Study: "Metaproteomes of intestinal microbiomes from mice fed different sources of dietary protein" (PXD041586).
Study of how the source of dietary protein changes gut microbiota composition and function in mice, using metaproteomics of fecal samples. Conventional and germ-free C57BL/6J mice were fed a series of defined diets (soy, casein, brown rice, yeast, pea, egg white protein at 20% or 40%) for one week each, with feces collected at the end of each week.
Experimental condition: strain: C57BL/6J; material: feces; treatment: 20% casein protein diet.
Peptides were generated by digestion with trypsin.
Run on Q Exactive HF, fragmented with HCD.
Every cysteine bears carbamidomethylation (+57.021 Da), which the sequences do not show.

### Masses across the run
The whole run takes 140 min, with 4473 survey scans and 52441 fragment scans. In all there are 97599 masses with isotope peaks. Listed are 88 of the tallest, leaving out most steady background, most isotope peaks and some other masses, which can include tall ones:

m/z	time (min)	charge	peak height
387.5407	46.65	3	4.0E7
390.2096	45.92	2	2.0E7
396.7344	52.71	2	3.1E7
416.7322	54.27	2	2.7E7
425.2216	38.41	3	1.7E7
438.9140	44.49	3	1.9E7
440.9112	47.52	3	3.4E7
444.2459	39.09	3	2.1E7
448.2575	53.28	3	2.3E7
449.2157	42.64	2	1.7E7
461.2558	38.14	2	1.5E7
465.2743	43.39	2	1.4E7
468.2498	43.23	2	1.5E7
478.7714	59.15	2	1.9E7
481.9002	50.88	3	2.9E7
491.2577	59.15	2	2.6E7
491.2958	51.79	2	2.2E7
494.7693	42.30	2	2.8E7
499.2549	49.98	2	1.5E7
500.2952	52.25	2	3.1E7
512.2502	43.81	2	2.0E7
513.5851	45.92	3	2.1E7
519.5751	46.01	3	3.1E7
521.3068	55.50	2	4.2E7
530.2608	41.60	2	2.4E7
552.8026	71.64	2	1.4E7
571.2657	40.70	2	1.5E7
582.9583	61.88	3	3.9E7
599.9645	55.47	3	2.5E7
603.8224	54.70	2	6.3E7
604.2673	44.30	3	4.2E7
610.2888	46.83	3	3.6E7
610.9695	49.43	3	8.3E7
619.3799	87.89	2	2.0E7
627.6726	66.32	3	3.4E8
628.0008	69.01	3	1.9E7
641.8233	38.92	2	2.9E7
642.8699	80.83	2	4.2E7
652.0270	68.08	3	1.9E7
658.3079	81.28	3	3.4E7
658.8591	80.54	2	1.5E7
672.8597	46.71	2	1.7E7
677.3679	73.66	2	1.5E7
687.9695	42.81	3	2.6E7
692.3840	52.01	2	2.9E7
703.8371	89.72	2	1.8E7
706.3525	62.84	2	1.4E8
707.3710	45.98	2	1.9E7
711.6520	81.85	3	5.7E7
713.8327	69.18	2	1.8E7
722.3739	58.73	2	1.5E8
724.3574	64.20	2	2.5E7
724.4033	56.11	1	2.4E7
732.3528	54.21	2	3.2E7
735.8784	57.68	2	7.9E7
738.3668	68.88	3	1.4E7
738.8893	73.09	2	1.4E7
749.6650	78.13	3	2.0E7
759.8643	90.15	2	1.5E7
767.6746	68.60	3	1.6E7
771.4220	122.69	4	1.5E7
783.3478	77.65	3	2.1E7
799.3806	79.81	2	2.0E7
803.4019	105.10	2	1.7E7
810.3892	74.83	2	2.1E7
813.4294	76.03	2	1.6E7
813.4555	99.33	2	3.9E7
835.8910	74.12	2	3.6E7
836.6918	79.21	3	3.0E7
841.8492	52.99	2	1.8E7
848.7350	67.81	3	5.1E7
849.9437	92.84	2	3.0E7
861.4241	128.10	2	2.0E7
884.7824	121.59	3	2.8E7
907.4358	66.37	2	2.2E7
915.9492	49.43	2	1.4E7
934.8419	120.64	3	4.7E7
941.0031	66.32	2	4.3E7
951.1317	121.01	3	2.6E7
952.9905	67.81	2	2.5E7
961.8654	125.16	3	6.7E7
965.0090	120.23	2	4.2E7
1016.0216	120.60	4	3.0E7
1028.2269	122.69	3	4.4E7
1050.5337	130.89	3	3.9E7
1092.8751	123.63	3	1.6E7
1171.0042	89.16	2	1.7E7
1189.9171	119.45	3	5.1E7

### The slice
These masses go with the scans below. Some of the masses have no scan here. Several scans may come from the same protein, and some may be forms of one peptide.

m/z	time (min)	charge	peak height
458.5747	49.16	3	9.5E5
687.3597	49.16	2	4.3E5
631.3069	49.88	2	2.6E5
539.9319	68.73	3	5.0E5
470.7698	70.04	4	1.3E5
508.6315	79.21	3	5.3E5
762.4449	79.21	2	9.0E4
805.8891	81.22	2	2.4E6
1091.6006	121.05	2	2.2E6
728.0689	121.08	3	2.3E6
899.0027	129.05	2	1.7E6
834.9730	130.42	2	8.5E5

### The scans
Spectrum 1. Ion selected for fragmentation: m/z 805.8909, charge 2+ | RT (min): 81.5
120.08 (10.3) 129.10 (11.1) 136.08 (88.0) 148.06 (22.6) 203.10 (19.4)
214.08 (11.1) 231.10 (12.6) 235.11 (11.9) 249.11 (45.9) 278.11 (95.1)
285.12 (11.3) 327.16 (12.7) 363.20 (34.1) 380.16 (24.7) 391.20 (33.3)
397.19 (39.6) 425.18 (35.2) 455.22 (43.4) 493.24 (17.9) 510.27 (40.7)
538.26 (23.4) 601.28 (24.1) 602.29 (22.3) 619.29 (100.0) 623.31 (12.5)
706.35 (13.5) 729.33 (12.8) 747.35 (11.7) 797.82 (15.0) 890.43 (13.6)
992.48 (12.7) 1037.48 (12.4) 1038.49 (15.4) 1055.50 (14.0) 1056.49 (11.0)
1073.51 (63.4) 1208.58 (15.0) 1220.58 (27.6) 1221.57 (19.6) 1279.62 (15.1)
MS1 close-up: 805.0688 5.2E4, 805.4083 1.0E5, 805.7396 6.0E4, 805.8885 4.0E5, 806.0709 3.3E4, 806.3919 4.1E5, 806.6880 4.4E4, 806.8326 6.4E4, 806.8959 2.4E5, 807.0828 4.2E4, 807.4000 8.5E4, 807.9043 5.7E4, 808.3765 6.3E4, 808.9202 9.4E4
Match: GGYIFPTQQPATTTE (high)
From: Sucrase-isomaltase, intestinal (Mgam, A0A571BF69, Mus musculus)
Identified fragments: 619.29 = y6 | 278.11 = b3 | 136.08 = imm. Y | 1073.51 = y10 | 249.11 = y2 | 455.22 = internal PTQQ | 510.27 = a5 | 363.20 = a4 | 391.20 = b4 | 1220.58 = y11 | 601.28 = y6-H2O | 538.26 = b5 | 148.06 = y1 | 203.10 = internal TT | 1055.50 = y10-H2O | 729.33 = y7-H2O | 327.16 = internal PTQ | 992.48 = b9 | 231.10 = y2-H2O | 747.35 = y7 | 1056.49 = y10-NH3 | 120.08 = imm. F

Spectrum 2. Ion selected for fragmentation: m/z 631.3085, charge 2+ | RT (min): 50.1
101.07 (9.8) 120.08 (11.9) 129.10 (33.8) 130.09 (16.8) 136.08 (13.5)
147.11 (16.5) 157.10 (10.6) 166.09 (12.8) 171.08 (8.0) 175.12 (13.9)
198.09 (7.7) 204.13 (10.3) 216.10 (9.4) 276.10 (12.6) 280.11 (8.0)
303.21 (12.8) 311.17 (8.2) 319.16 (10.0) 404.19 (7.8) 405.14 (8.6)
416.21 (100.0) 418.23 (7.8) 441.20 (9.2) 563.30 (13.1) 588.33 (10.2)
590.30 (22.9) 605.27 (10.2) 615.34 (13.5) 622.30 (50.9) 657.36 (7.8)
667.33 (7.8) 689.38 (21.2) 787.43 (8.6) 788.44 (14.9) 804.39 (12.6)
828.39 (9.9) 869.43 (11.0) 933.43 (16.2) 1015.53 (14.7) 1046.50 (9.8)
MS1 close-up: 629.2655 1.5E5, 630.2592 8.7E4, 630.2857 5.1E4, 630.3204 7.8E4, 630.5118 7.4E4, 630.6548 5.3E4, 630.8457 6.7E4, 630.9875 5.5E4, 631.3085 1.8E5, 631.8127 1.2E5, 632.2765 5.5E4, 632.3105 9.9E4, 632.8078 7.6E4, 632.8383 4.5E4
Match: QSIEM(ox)QLPGDK (high)
From: Sucrase-isomaltase, intestinal (Mgam, A0A571BF69, Mus musculus)
Identified fragments: 416.21 = y4 | 622.30 = precursor-H2O^2 | 129.10 = y1-H2O | 130.09 = y1-NH3 | 147.11 = y1 | 933.43 = y8 | 276.10 = internal M(ox)Q | 804.39 = y7 | 319.16 = y3 | 828.39 = b7-H2O | 101.07 = a1 | 1046.50 = y9 | 216.10 = b2 | 441.20 = b4-NH3 | 405.14 = internal EM(ox)Q | 311.17 = b3-H2O | 657.36 = y6 | 198.09 = b2-H2O

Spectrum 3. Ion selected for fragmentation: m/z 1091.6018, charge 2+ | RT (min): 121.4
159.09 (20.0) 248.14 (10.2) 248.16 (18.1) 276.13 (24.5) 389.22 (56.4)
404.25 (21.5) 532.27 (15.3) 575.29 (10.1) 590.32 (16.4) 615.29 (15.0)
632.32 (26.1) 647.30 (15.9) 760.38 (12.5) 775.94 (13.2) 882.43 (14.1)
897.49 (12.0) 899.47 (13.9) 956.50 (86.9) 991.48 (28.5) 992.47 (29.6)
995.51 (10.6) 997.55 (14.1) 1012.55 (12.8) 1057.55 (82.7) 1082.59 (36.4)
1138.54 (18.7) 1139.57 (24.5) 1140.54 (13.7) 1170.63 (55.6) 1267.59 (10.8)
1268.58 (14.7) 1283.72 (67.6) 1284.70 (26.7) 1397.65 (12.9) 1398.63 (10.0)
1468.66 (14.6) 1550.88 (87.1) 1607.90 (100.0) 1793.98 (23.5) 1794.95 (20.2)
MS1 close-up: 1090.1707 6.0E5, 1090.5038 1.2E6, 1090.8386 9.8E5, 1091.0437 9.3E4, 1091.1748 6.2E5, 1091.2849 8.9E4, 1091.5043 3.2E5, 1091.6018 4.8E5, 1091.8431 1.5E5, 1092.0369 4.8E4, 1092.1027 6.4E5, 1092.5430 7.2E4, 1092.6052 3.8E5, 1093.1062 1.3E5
Match: QFLWGPGLLITPVLDQGAEK (high)
From: Sucrase-isomaltase, intestinal (Mgam, A0A571BF69, Mus musculus)
Identified fragments: 1607.90 = y16 | 1550.88 = y15 | 956.50 = y9 | 1057.55 = y10 | 1283.72 = y12 | 389.22 = b3 | 1170.63 = y11 | 1082.59 = precursor-H2O^2 | 632.32 = b5 | 276.13 = b2 | 1793.98 = y17 | 159.09 = imm. W | 647.30 = y6 | 532.27 = y5 | 615.29 = b5-NH3 | 899.47 = b8 | 775.94 = y15^2 | 1012.55 = b9 | 760.38 = y7 | 897.49 = y17^2 | 248.14 = a2 | 575.29 = b4

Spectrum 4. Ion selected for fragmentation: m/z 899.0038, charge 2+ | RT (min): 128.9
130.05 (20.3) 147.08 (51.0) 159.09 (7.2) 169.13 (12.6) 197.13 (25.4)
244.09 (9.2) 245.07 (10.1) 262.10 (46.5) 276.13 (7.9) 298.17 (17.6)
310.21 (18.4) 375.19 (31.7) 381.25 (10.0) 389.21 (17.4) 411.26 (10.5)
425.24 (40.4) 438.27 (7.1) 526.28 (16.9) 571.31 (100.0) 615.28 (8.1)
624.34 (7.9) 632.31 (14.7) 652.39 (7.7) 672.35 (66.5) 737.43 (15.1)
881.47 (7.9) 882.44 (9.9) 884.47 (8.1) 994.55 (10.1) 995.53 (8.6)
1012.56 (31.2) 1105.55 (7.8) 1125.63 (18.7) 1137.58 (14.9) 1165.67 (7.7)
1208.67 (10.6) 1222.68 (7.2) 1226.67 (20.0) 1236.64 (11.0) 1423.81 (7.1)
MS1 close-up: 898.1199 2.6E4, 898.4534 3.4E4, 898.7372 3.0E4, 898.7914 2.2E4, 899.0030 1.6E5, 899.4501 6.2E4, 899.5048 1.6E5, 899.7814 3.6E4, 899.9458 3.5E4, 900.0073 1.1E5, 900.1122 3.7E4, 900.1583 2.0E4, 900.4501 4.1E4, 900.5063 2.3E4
Relative to scan 3, this peptide measures about 385.20 Da lighter. The peaks in common include scan 3's b2, b3, b5 and b9. Shifted by that mass: scan 3's y5 to 147.08 (y1 here), y6 to 262.10 (y2 here), y7 to 375.19 (y3 here), y9 to 571.31 (y5 here), y10 to 672.35 (y6 here).
Match: QFLWGPGLLITPVLDQ (high)
From: Sucrase-isomaltase, intestinal (Mgam, A0A571BF69, Mus musculus)
Identified fragments: 571.31 = y5 | 672.35 = y6 | 147.08 = y1 | 262.10 = y2 | 425.24 = internal PVLD | 375.19 = y3 | 1012.56 = b9 | 197.13 = internal PV | 130.05 = y1-NH3 | 1226.67 = b11 | 1125.63 = b10 | 310.21 = internal PVL | 298.17 = internal TPV | 389.21 = b3 | 632.31 = b5 | 169.13 = internal PV-CO | 1208.67 = b11-H2O | 411.26 = internal ITPV | 994.55 = b9-H2O | 245.07 = y2-NH3 | 381.25 = internal PGLL | 882.44 = b8-NH3 | 244.09 = y2-H2O | 995.53 = b9-NH3 | 615.28 = b5-NH3 | 881.47 = b8-H2O | 276.13 = b2 | 1165.67 = y11 | 1222.68 = y12 | 159.09 = imm. W

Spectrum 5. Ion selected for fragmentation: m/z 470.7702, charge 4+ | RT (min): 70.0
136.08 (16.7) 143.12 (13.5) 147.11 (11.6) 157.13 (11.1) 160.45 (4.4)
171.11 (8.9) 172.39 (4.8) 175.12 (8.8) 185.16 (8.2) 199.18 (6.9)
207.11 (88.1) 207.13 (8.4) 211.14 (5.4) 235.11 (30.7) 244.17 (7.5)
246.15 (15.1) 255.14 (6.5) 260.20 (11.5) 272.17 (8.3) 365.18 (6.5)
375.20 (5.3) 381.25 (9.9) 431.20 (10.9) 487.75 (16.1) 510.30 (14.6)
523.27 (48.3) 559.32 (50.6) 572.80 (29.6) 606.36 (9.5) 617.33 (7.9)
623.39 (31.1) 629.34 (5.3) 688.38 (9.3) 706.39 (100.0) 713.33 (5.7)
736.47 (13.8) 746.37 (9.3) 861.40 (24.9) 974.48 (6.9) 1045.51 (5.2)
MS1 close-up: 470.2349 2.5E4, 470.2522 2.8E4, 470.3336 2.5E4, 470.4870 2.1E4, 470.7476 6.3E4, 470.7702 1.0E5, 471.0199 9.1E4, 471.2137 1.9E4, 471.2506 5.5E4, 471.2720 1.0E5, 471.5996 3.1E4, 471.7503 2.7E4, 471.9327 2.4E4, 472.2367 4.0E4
Match: KNPLGLIVALDENKEAR (high)
From: Sucrase-isomaltase, intestinal (Mgam, A0A571BF69, Mus musculus)
Identified fragments: 523.27 = y9^2 | 623.39 = b6 | 572.80 = y10^2 | 861.40 = y7 | 487.75 = y8^2 | 246.15 = y2 | 510.30 = b5 | 736.47 = b7 | 431.20 = y7^2 | 381.25 = internal PLGL | 606.36 = b6-NH3 | 746.37 = y6 | 175.12 = y1 | 617.33 = y5 | 974.48 = y8 | 365.18 = y6-NH3^2 | 629.34 = y11^2 | 375.20 = y3 | 1045.51 = y9

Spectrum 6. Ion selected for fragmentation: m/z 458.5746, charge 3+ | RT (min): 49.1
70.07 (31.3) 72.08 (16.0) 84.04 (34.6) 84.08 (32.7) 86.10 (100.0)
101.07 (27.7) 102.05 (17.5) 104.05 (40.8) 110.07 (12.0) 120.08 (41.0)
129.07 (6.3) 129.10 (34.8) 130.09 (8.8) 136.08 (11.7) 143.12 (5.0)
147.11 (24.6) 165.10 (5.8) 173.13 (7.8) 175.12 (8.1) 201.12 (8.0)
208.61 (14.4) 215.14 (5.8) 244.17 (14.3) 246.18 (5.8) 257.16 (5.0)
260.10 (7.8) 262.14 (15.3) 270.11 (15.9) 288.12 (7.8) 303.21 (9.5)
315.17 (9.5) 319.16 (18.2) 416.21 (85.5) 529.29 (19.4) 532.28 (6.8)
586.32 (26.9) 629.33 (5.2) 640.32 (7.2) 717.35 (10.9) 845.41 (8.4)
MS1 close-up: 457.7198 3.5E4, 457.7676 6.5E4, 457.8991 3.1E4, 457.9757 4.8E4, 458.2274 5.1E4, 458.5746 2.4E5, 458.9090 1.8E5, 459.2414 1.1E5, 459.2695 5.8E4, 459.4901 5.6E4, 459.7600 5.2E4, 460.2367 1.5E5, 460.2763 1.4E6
Relative to scan 2, the neutral mass is about 112.10 Da heavier. Recurring here: that scan's y1, y3 and y4.
Match: KQSIEMQLPGDK (high)
From: Sucrase-isomaltase, intestinal (Mgam, A0A571BF69, Mus musculus)
Identified fragments: 86.10 = imm. L/I | 416.21 = y4 | 104.05 = imm. M | 129.10 = y1-H2O | 84.04 = imm. E-H2O | 84.08 = imm. K-NH3 | 70.07 = imm. P | 101.07 = imm. Q | 586.32 = b5 | 147.11 = y1 | 529.29 = y5 | 319.16 = y3 | 102.05 = imm. E | 270.11 = internal PGD | 262.14 = y2 | 208.61 = y4^2 | 717.35 = b6 | 130.09 = y1-NH3 | 845.41 = b7 | 201.12 = internal SI | 260.10 = internal MQ | 173.13 = internal SI-CO | 640.32 = y6-NH3 | 257.16 = b2

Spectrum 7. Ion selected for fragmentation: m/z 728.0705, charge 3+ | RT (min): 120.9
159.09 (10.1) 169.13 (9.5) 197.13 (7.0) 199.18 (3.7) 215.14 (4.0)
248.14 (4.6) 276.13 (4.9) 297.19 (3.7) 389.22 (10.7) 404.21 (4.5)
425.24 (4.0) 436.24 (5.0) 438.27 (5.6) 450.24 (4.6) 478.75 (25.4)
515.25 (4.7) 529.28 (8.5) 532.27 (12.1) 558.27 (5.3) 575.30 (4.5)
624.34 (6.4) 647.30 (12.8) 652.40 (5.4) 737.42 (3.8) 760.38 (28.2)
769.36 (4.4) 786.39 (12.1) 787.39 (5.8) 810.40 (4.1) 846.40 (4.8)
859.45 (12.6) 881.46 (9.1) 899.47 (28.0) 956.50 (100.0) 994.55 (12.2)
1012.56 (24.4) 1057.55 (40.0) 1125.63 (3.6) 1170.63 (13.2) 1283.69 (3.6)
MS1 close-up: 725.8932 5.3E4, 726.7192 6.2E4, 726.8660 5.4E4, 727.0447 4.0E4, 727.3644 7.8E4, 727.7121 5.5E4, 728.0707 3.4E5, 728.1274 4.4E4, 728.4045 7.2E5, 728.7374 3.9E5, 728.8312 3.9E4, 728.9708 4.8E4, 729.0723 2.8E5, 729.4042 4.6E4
The same neutral mass as scan 3, at another charge and at about the same time. Recurring here: that scan's b8, b9, y5, y6, y7, y9, y10 and y11.
Match: QFLWGPGLLITPVLDQGAEK (high)
From: Sucrase-isomaltase, intestinal (Mgam, A0A571BF69, Mus musculus)
Identified fragments: 956.50 = y9 | 1057.55 = y10 | 760.38 = y7 | 899.47 = b8 | 478.75 = y9^2 | 1012.56 = b9 | 1170.63 = y11 | 647.30 = y6 | 859.45 = y8 | 994.55 = b9-H2O | 532.27 = y5 | 786.39 = b7 | 389.22 = b3 | 159.09 = imm. W | 169.13 = internal PV-CO | 881.46 = b8-H2O | 529.28 = y10^2 | 197.13 = internal PV | 558.27 = b4-NH3 | 276.13 = b2 | 515.25 = y5-NH3 | 248.14 = a2 | 575.30 = b4 | 404.21 = y4 | 769.36 = b7-NH3 | 215.14 = internal IT | 425.24 = internal PVLD

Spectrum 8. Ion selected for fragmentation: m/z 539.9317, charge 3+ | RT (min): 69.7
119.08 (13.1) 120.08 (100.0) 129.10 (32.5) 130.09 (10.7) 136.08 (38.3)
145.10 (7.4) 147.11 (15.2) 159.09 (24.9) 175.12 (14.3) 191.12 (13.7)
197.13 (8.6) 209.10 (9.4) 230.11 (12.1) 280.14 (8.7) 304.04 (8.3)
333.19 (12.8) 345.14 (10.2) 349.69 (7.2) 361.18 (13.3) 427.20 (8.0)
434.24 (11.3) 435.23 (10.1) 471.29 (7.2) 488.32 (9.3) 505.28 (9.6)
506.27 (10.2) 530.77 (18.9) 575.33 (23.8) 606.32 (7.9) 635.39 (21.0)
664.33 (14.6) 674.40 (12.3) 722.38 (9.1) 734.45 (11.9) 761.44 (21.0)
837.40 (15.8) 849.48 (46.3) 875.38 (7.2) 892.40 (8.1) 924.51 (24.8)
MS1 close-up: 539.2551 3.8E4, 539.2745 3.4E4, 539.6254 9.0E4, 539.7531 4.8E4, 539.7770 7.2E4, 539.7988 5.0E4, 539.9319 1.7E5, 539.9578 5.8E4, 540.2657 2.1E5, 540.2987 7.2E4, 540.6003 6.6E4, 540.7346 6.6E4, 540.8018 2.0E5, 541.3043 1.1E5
Match: FAAHWLGDNTATWK (high)
From: Sucrase-isomaltase, intestinal (Mgam, A0A571BF69, Mus musculus)
Identified fragments: 120.08 = imm. F | 129.10 = y1-H2O | 159.09 = imm. W | 147.11 = y1 | 191.12 = a2 | 333.19 = y2 | 434.24 = y3 | 130.09 = y1-NH3 | 505.28 = y4 | 280.14 = internal AAH | 892.40 = y8 | 427.20 = b4 | 606.32 = y5 | 875.38 = y8-NH3
Probably mixed in: TQDVFTVIR (2+, m/z 539.80): 175.12 = y1 | 230.11 = b2 | 345.14 = b3 | 488.32 = y4 | 635.39 = y5 | 734.45 = y6 | 849.48 = y7

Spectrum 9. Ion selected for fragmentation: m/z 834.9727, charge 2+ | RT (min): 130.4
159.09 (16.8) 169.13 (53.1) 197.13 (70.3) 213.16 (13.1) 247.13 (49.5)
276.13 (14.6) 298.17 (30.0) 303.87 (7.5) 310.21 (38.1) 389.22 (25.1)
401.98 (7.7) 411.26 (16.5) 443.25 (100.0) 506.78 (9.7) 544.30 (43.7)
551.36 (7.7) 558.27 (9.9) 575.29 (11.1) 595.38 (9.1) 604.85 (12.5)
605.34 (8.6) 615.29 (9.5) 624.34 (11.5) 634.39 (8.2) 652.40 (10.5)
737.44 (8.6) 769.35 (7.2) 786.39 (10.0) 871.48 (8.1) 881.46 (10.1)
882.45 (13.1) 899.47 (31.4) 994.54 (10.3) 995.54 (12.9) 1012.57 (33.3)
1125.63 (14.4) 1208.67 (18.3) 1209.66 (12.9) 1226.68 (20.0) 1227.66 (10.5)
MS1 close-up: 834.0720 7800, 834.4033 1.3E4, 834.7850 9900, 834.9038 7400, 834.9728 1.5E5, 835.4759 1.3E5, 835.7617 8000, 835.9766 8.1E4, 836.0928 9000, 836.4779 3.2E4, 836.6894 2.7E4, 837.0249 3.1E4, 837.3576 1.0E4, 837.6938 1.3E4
Compared with scan 4, this peptide measures about 128.06 Da lighter. Recurring here: that scan's b2, b3, b10 and b11. Shifted by that mass: that scan's y3 to 247.13 (y2 here), y5 to 443.25 (y4 here), y6 to 544.30 (y5 here).
Match: QFLWGPGLLITPVLD (high)
From: Sucrase-isomaltase, intestinal (Mgam, A0A571BF69, Mus musculus)
Identified fragments: 443.25 = y4 | 197.13 = internal PV | 169.13 = internal PV-CO | 247.13 = y2 | 544.30 = y5 | 310.21 = internal PVL | 899.47 = b8 | 298.17 = internal TPV | 389.22 = b3 | 1226.68 = b11 | 1208.67 = b11-H2O | 159.09 = imm. W | 411.26 = internal ITPV | 276.13 = b2 | 1125.63 = b10 | 882.45 = b8-NH3 | 213.16 = internal VL | 995.54 = b9-NH3 | 1209.66 = b11-NH3 | 575.29 = b4 | 994.54 = b9-H2O | 881.46 = b8-H2O | 786.39 = b7 | 558.27 = b4-NH3 | 615.29 = b5-NH3 | 595.38 = internal PGLLIT | 871.48 = a8

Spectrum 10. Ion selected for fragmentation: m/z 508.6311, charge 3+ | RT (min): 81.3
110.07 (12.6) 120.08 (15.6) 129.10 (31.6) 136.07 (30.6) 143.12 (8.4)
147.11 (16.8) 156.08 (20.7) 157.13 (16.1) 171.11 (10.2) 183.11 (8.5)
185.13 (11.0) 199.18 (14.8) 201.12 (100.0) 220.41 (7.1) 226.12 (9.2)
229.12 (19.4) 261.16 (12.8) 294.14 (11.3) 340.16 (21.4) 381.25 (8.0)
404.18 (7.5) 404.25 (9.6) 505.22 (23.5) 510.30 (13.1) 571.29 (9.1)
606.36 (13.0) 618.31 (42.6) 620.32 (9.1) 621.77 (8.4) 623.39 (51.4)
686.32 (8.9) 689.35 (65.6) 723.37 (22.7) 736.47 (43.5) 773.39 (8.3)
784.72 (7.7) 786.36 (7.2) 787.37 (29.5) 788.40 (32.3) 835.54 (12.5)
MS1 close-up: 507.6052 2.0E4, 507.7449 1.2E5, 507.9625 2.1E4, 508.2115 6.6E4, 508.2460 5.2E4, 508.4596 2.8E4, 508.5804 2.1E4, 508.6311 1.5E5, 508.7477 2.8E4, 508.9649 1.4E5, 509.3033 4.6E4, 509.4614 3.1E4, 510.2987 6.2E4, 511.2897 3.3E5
Against scan 5, the neutral mass is about 356.18 Da lighter. The peaks in common include that scan's b5, b6 and b7. Moved by the same mass: scan 5's y5 to 261.16 (y2 here), y7 to 505.22 (y4 here), y8 to 618.31 (y5 here), y9 to 689.35 (y6 here).
Match: KNPLGLIVALDENK (high)
From: Sucrase-isomaltase, intestinal (Mgam, A0A571BF69, Mus musculus)
Identified fragments: 201.12 = internal LD-CO | 689.35 = y6 | 623.39 = b6 | 736.47 = b7 | 618.31 = y5 | 788.40 = y7 | 129.10 = y1-H2O | 505.22 = y4 | 229.12 = internal LD | 147.11 = y1 | 157.13 = internal AL-CO | 510.30 = b5 | 606.36 = b6-NH3 | 261.16 = y2 | 835.54 = b8 | 185.13 = internal AL | 171.11 = internal LG | 226.12 = b2-NH3 | 143.12 = internal LG-CO | 381.25 = internal PLGL

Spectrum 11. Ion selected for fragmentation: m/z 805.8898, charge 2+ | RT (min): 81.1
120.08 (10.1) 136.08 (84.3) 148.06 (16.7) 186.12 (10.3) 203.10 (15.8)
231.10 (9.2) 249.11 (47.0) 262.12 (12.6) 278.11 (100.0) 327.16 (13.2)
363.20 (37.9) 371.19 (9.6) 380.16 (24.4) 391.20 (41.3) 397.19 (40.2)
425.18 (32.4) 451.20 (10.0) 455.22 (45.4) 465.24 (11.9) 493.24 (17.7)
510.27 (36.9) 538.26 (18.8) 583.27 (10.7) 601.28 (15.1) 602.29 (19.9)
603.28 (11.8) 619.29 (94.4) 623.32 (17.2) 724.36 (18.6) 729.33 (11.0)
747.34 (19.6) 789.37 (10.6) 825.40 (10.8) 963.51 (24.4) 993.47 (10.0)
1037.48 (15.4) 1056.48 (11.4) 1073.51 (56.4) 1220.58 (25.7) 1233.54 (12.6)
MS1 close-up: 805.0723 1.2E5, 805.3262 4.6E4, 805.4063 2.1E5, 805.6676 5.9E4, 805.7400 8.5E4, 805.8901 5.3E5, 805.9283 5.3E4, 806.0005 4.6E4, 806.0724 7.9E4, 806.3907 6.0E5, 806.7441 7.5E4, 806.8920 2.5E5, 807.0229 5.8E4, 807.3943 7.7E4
The same precursor as scan 1 and at about the same time. The peaks in common include scan 1's b4, b5, y1, y2, y6, y7, y10 and y11.
Match: GGYIFPTQQPATTTE (high)
From: Sucrase-isomaltase, intestinal (Mgam, A0A571BF69, Mus musculus)
Identified fragments: 278.11 = b3 | 619.29 = y6 | 136.08 = imm. Y | 1073.51 = y10 | 249.11 = y2 | 455.22 = internal PTQQ | 391.20 = b4 | 363.20 = a4 | 510.27 = a5 | 1220.58 = y11 | 747.34 = y7 | 538.26 = b5 | 623.32 = internal PTQQPA | 148.06 = y1 | 203.10 = internal TT | 601.28 = y6-H2O | 327.16 = internal PTQ | 1056.48 = y10-NH3 | 729.33 = y7-H2O | 120.08 = imm. F | 451.20 = y4 | 371.19 = internal PATT | 231.10 = y2-H2O

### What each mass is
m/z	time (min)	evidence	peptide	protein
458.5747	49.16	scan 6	KQSIEMQLPGDK	Mgam
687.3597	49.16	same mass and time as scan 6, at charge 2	KQSIEMQLPGDK	Mgam
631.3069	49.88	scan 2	QSIEM(ox)QLPGDK	Mgam
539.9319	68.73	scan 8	FAAHWLGDNTATWK	Mgam
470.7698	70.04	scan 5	KNPLGLIVALDENKEAR	Mgam
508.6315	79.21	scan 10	KNPLGLIVALDENK	Mgam
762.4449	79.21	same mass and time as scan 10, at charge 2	KNPLGLIVALDENK	Mgam
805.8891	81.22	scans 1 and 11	GGYIFPTQQPATTTE	Mgam
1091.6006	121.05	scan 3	QFLWGPGLLITPVLDQGAEK	Mgam
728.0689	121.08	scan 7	QFLWGPGLLITPVLDQGAEK	Mgam
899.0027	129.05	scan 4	QFLWGPGLLITPVLDQ	Mgam
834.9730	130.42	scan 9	QFLWGPGLLITPVLD	Mgam

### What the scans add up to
- Scans 1, 2, 3, 4, 5, 6, 7, 8, 9, 10 and 11: 9 peptides of Sucrase-isomaltase, intestinal (Mgam, A0A571BF69, Mus musculus). These scans cover residues 595-608, 731-750, 773-784, 791-805 and 809-825 of its 3616 residues.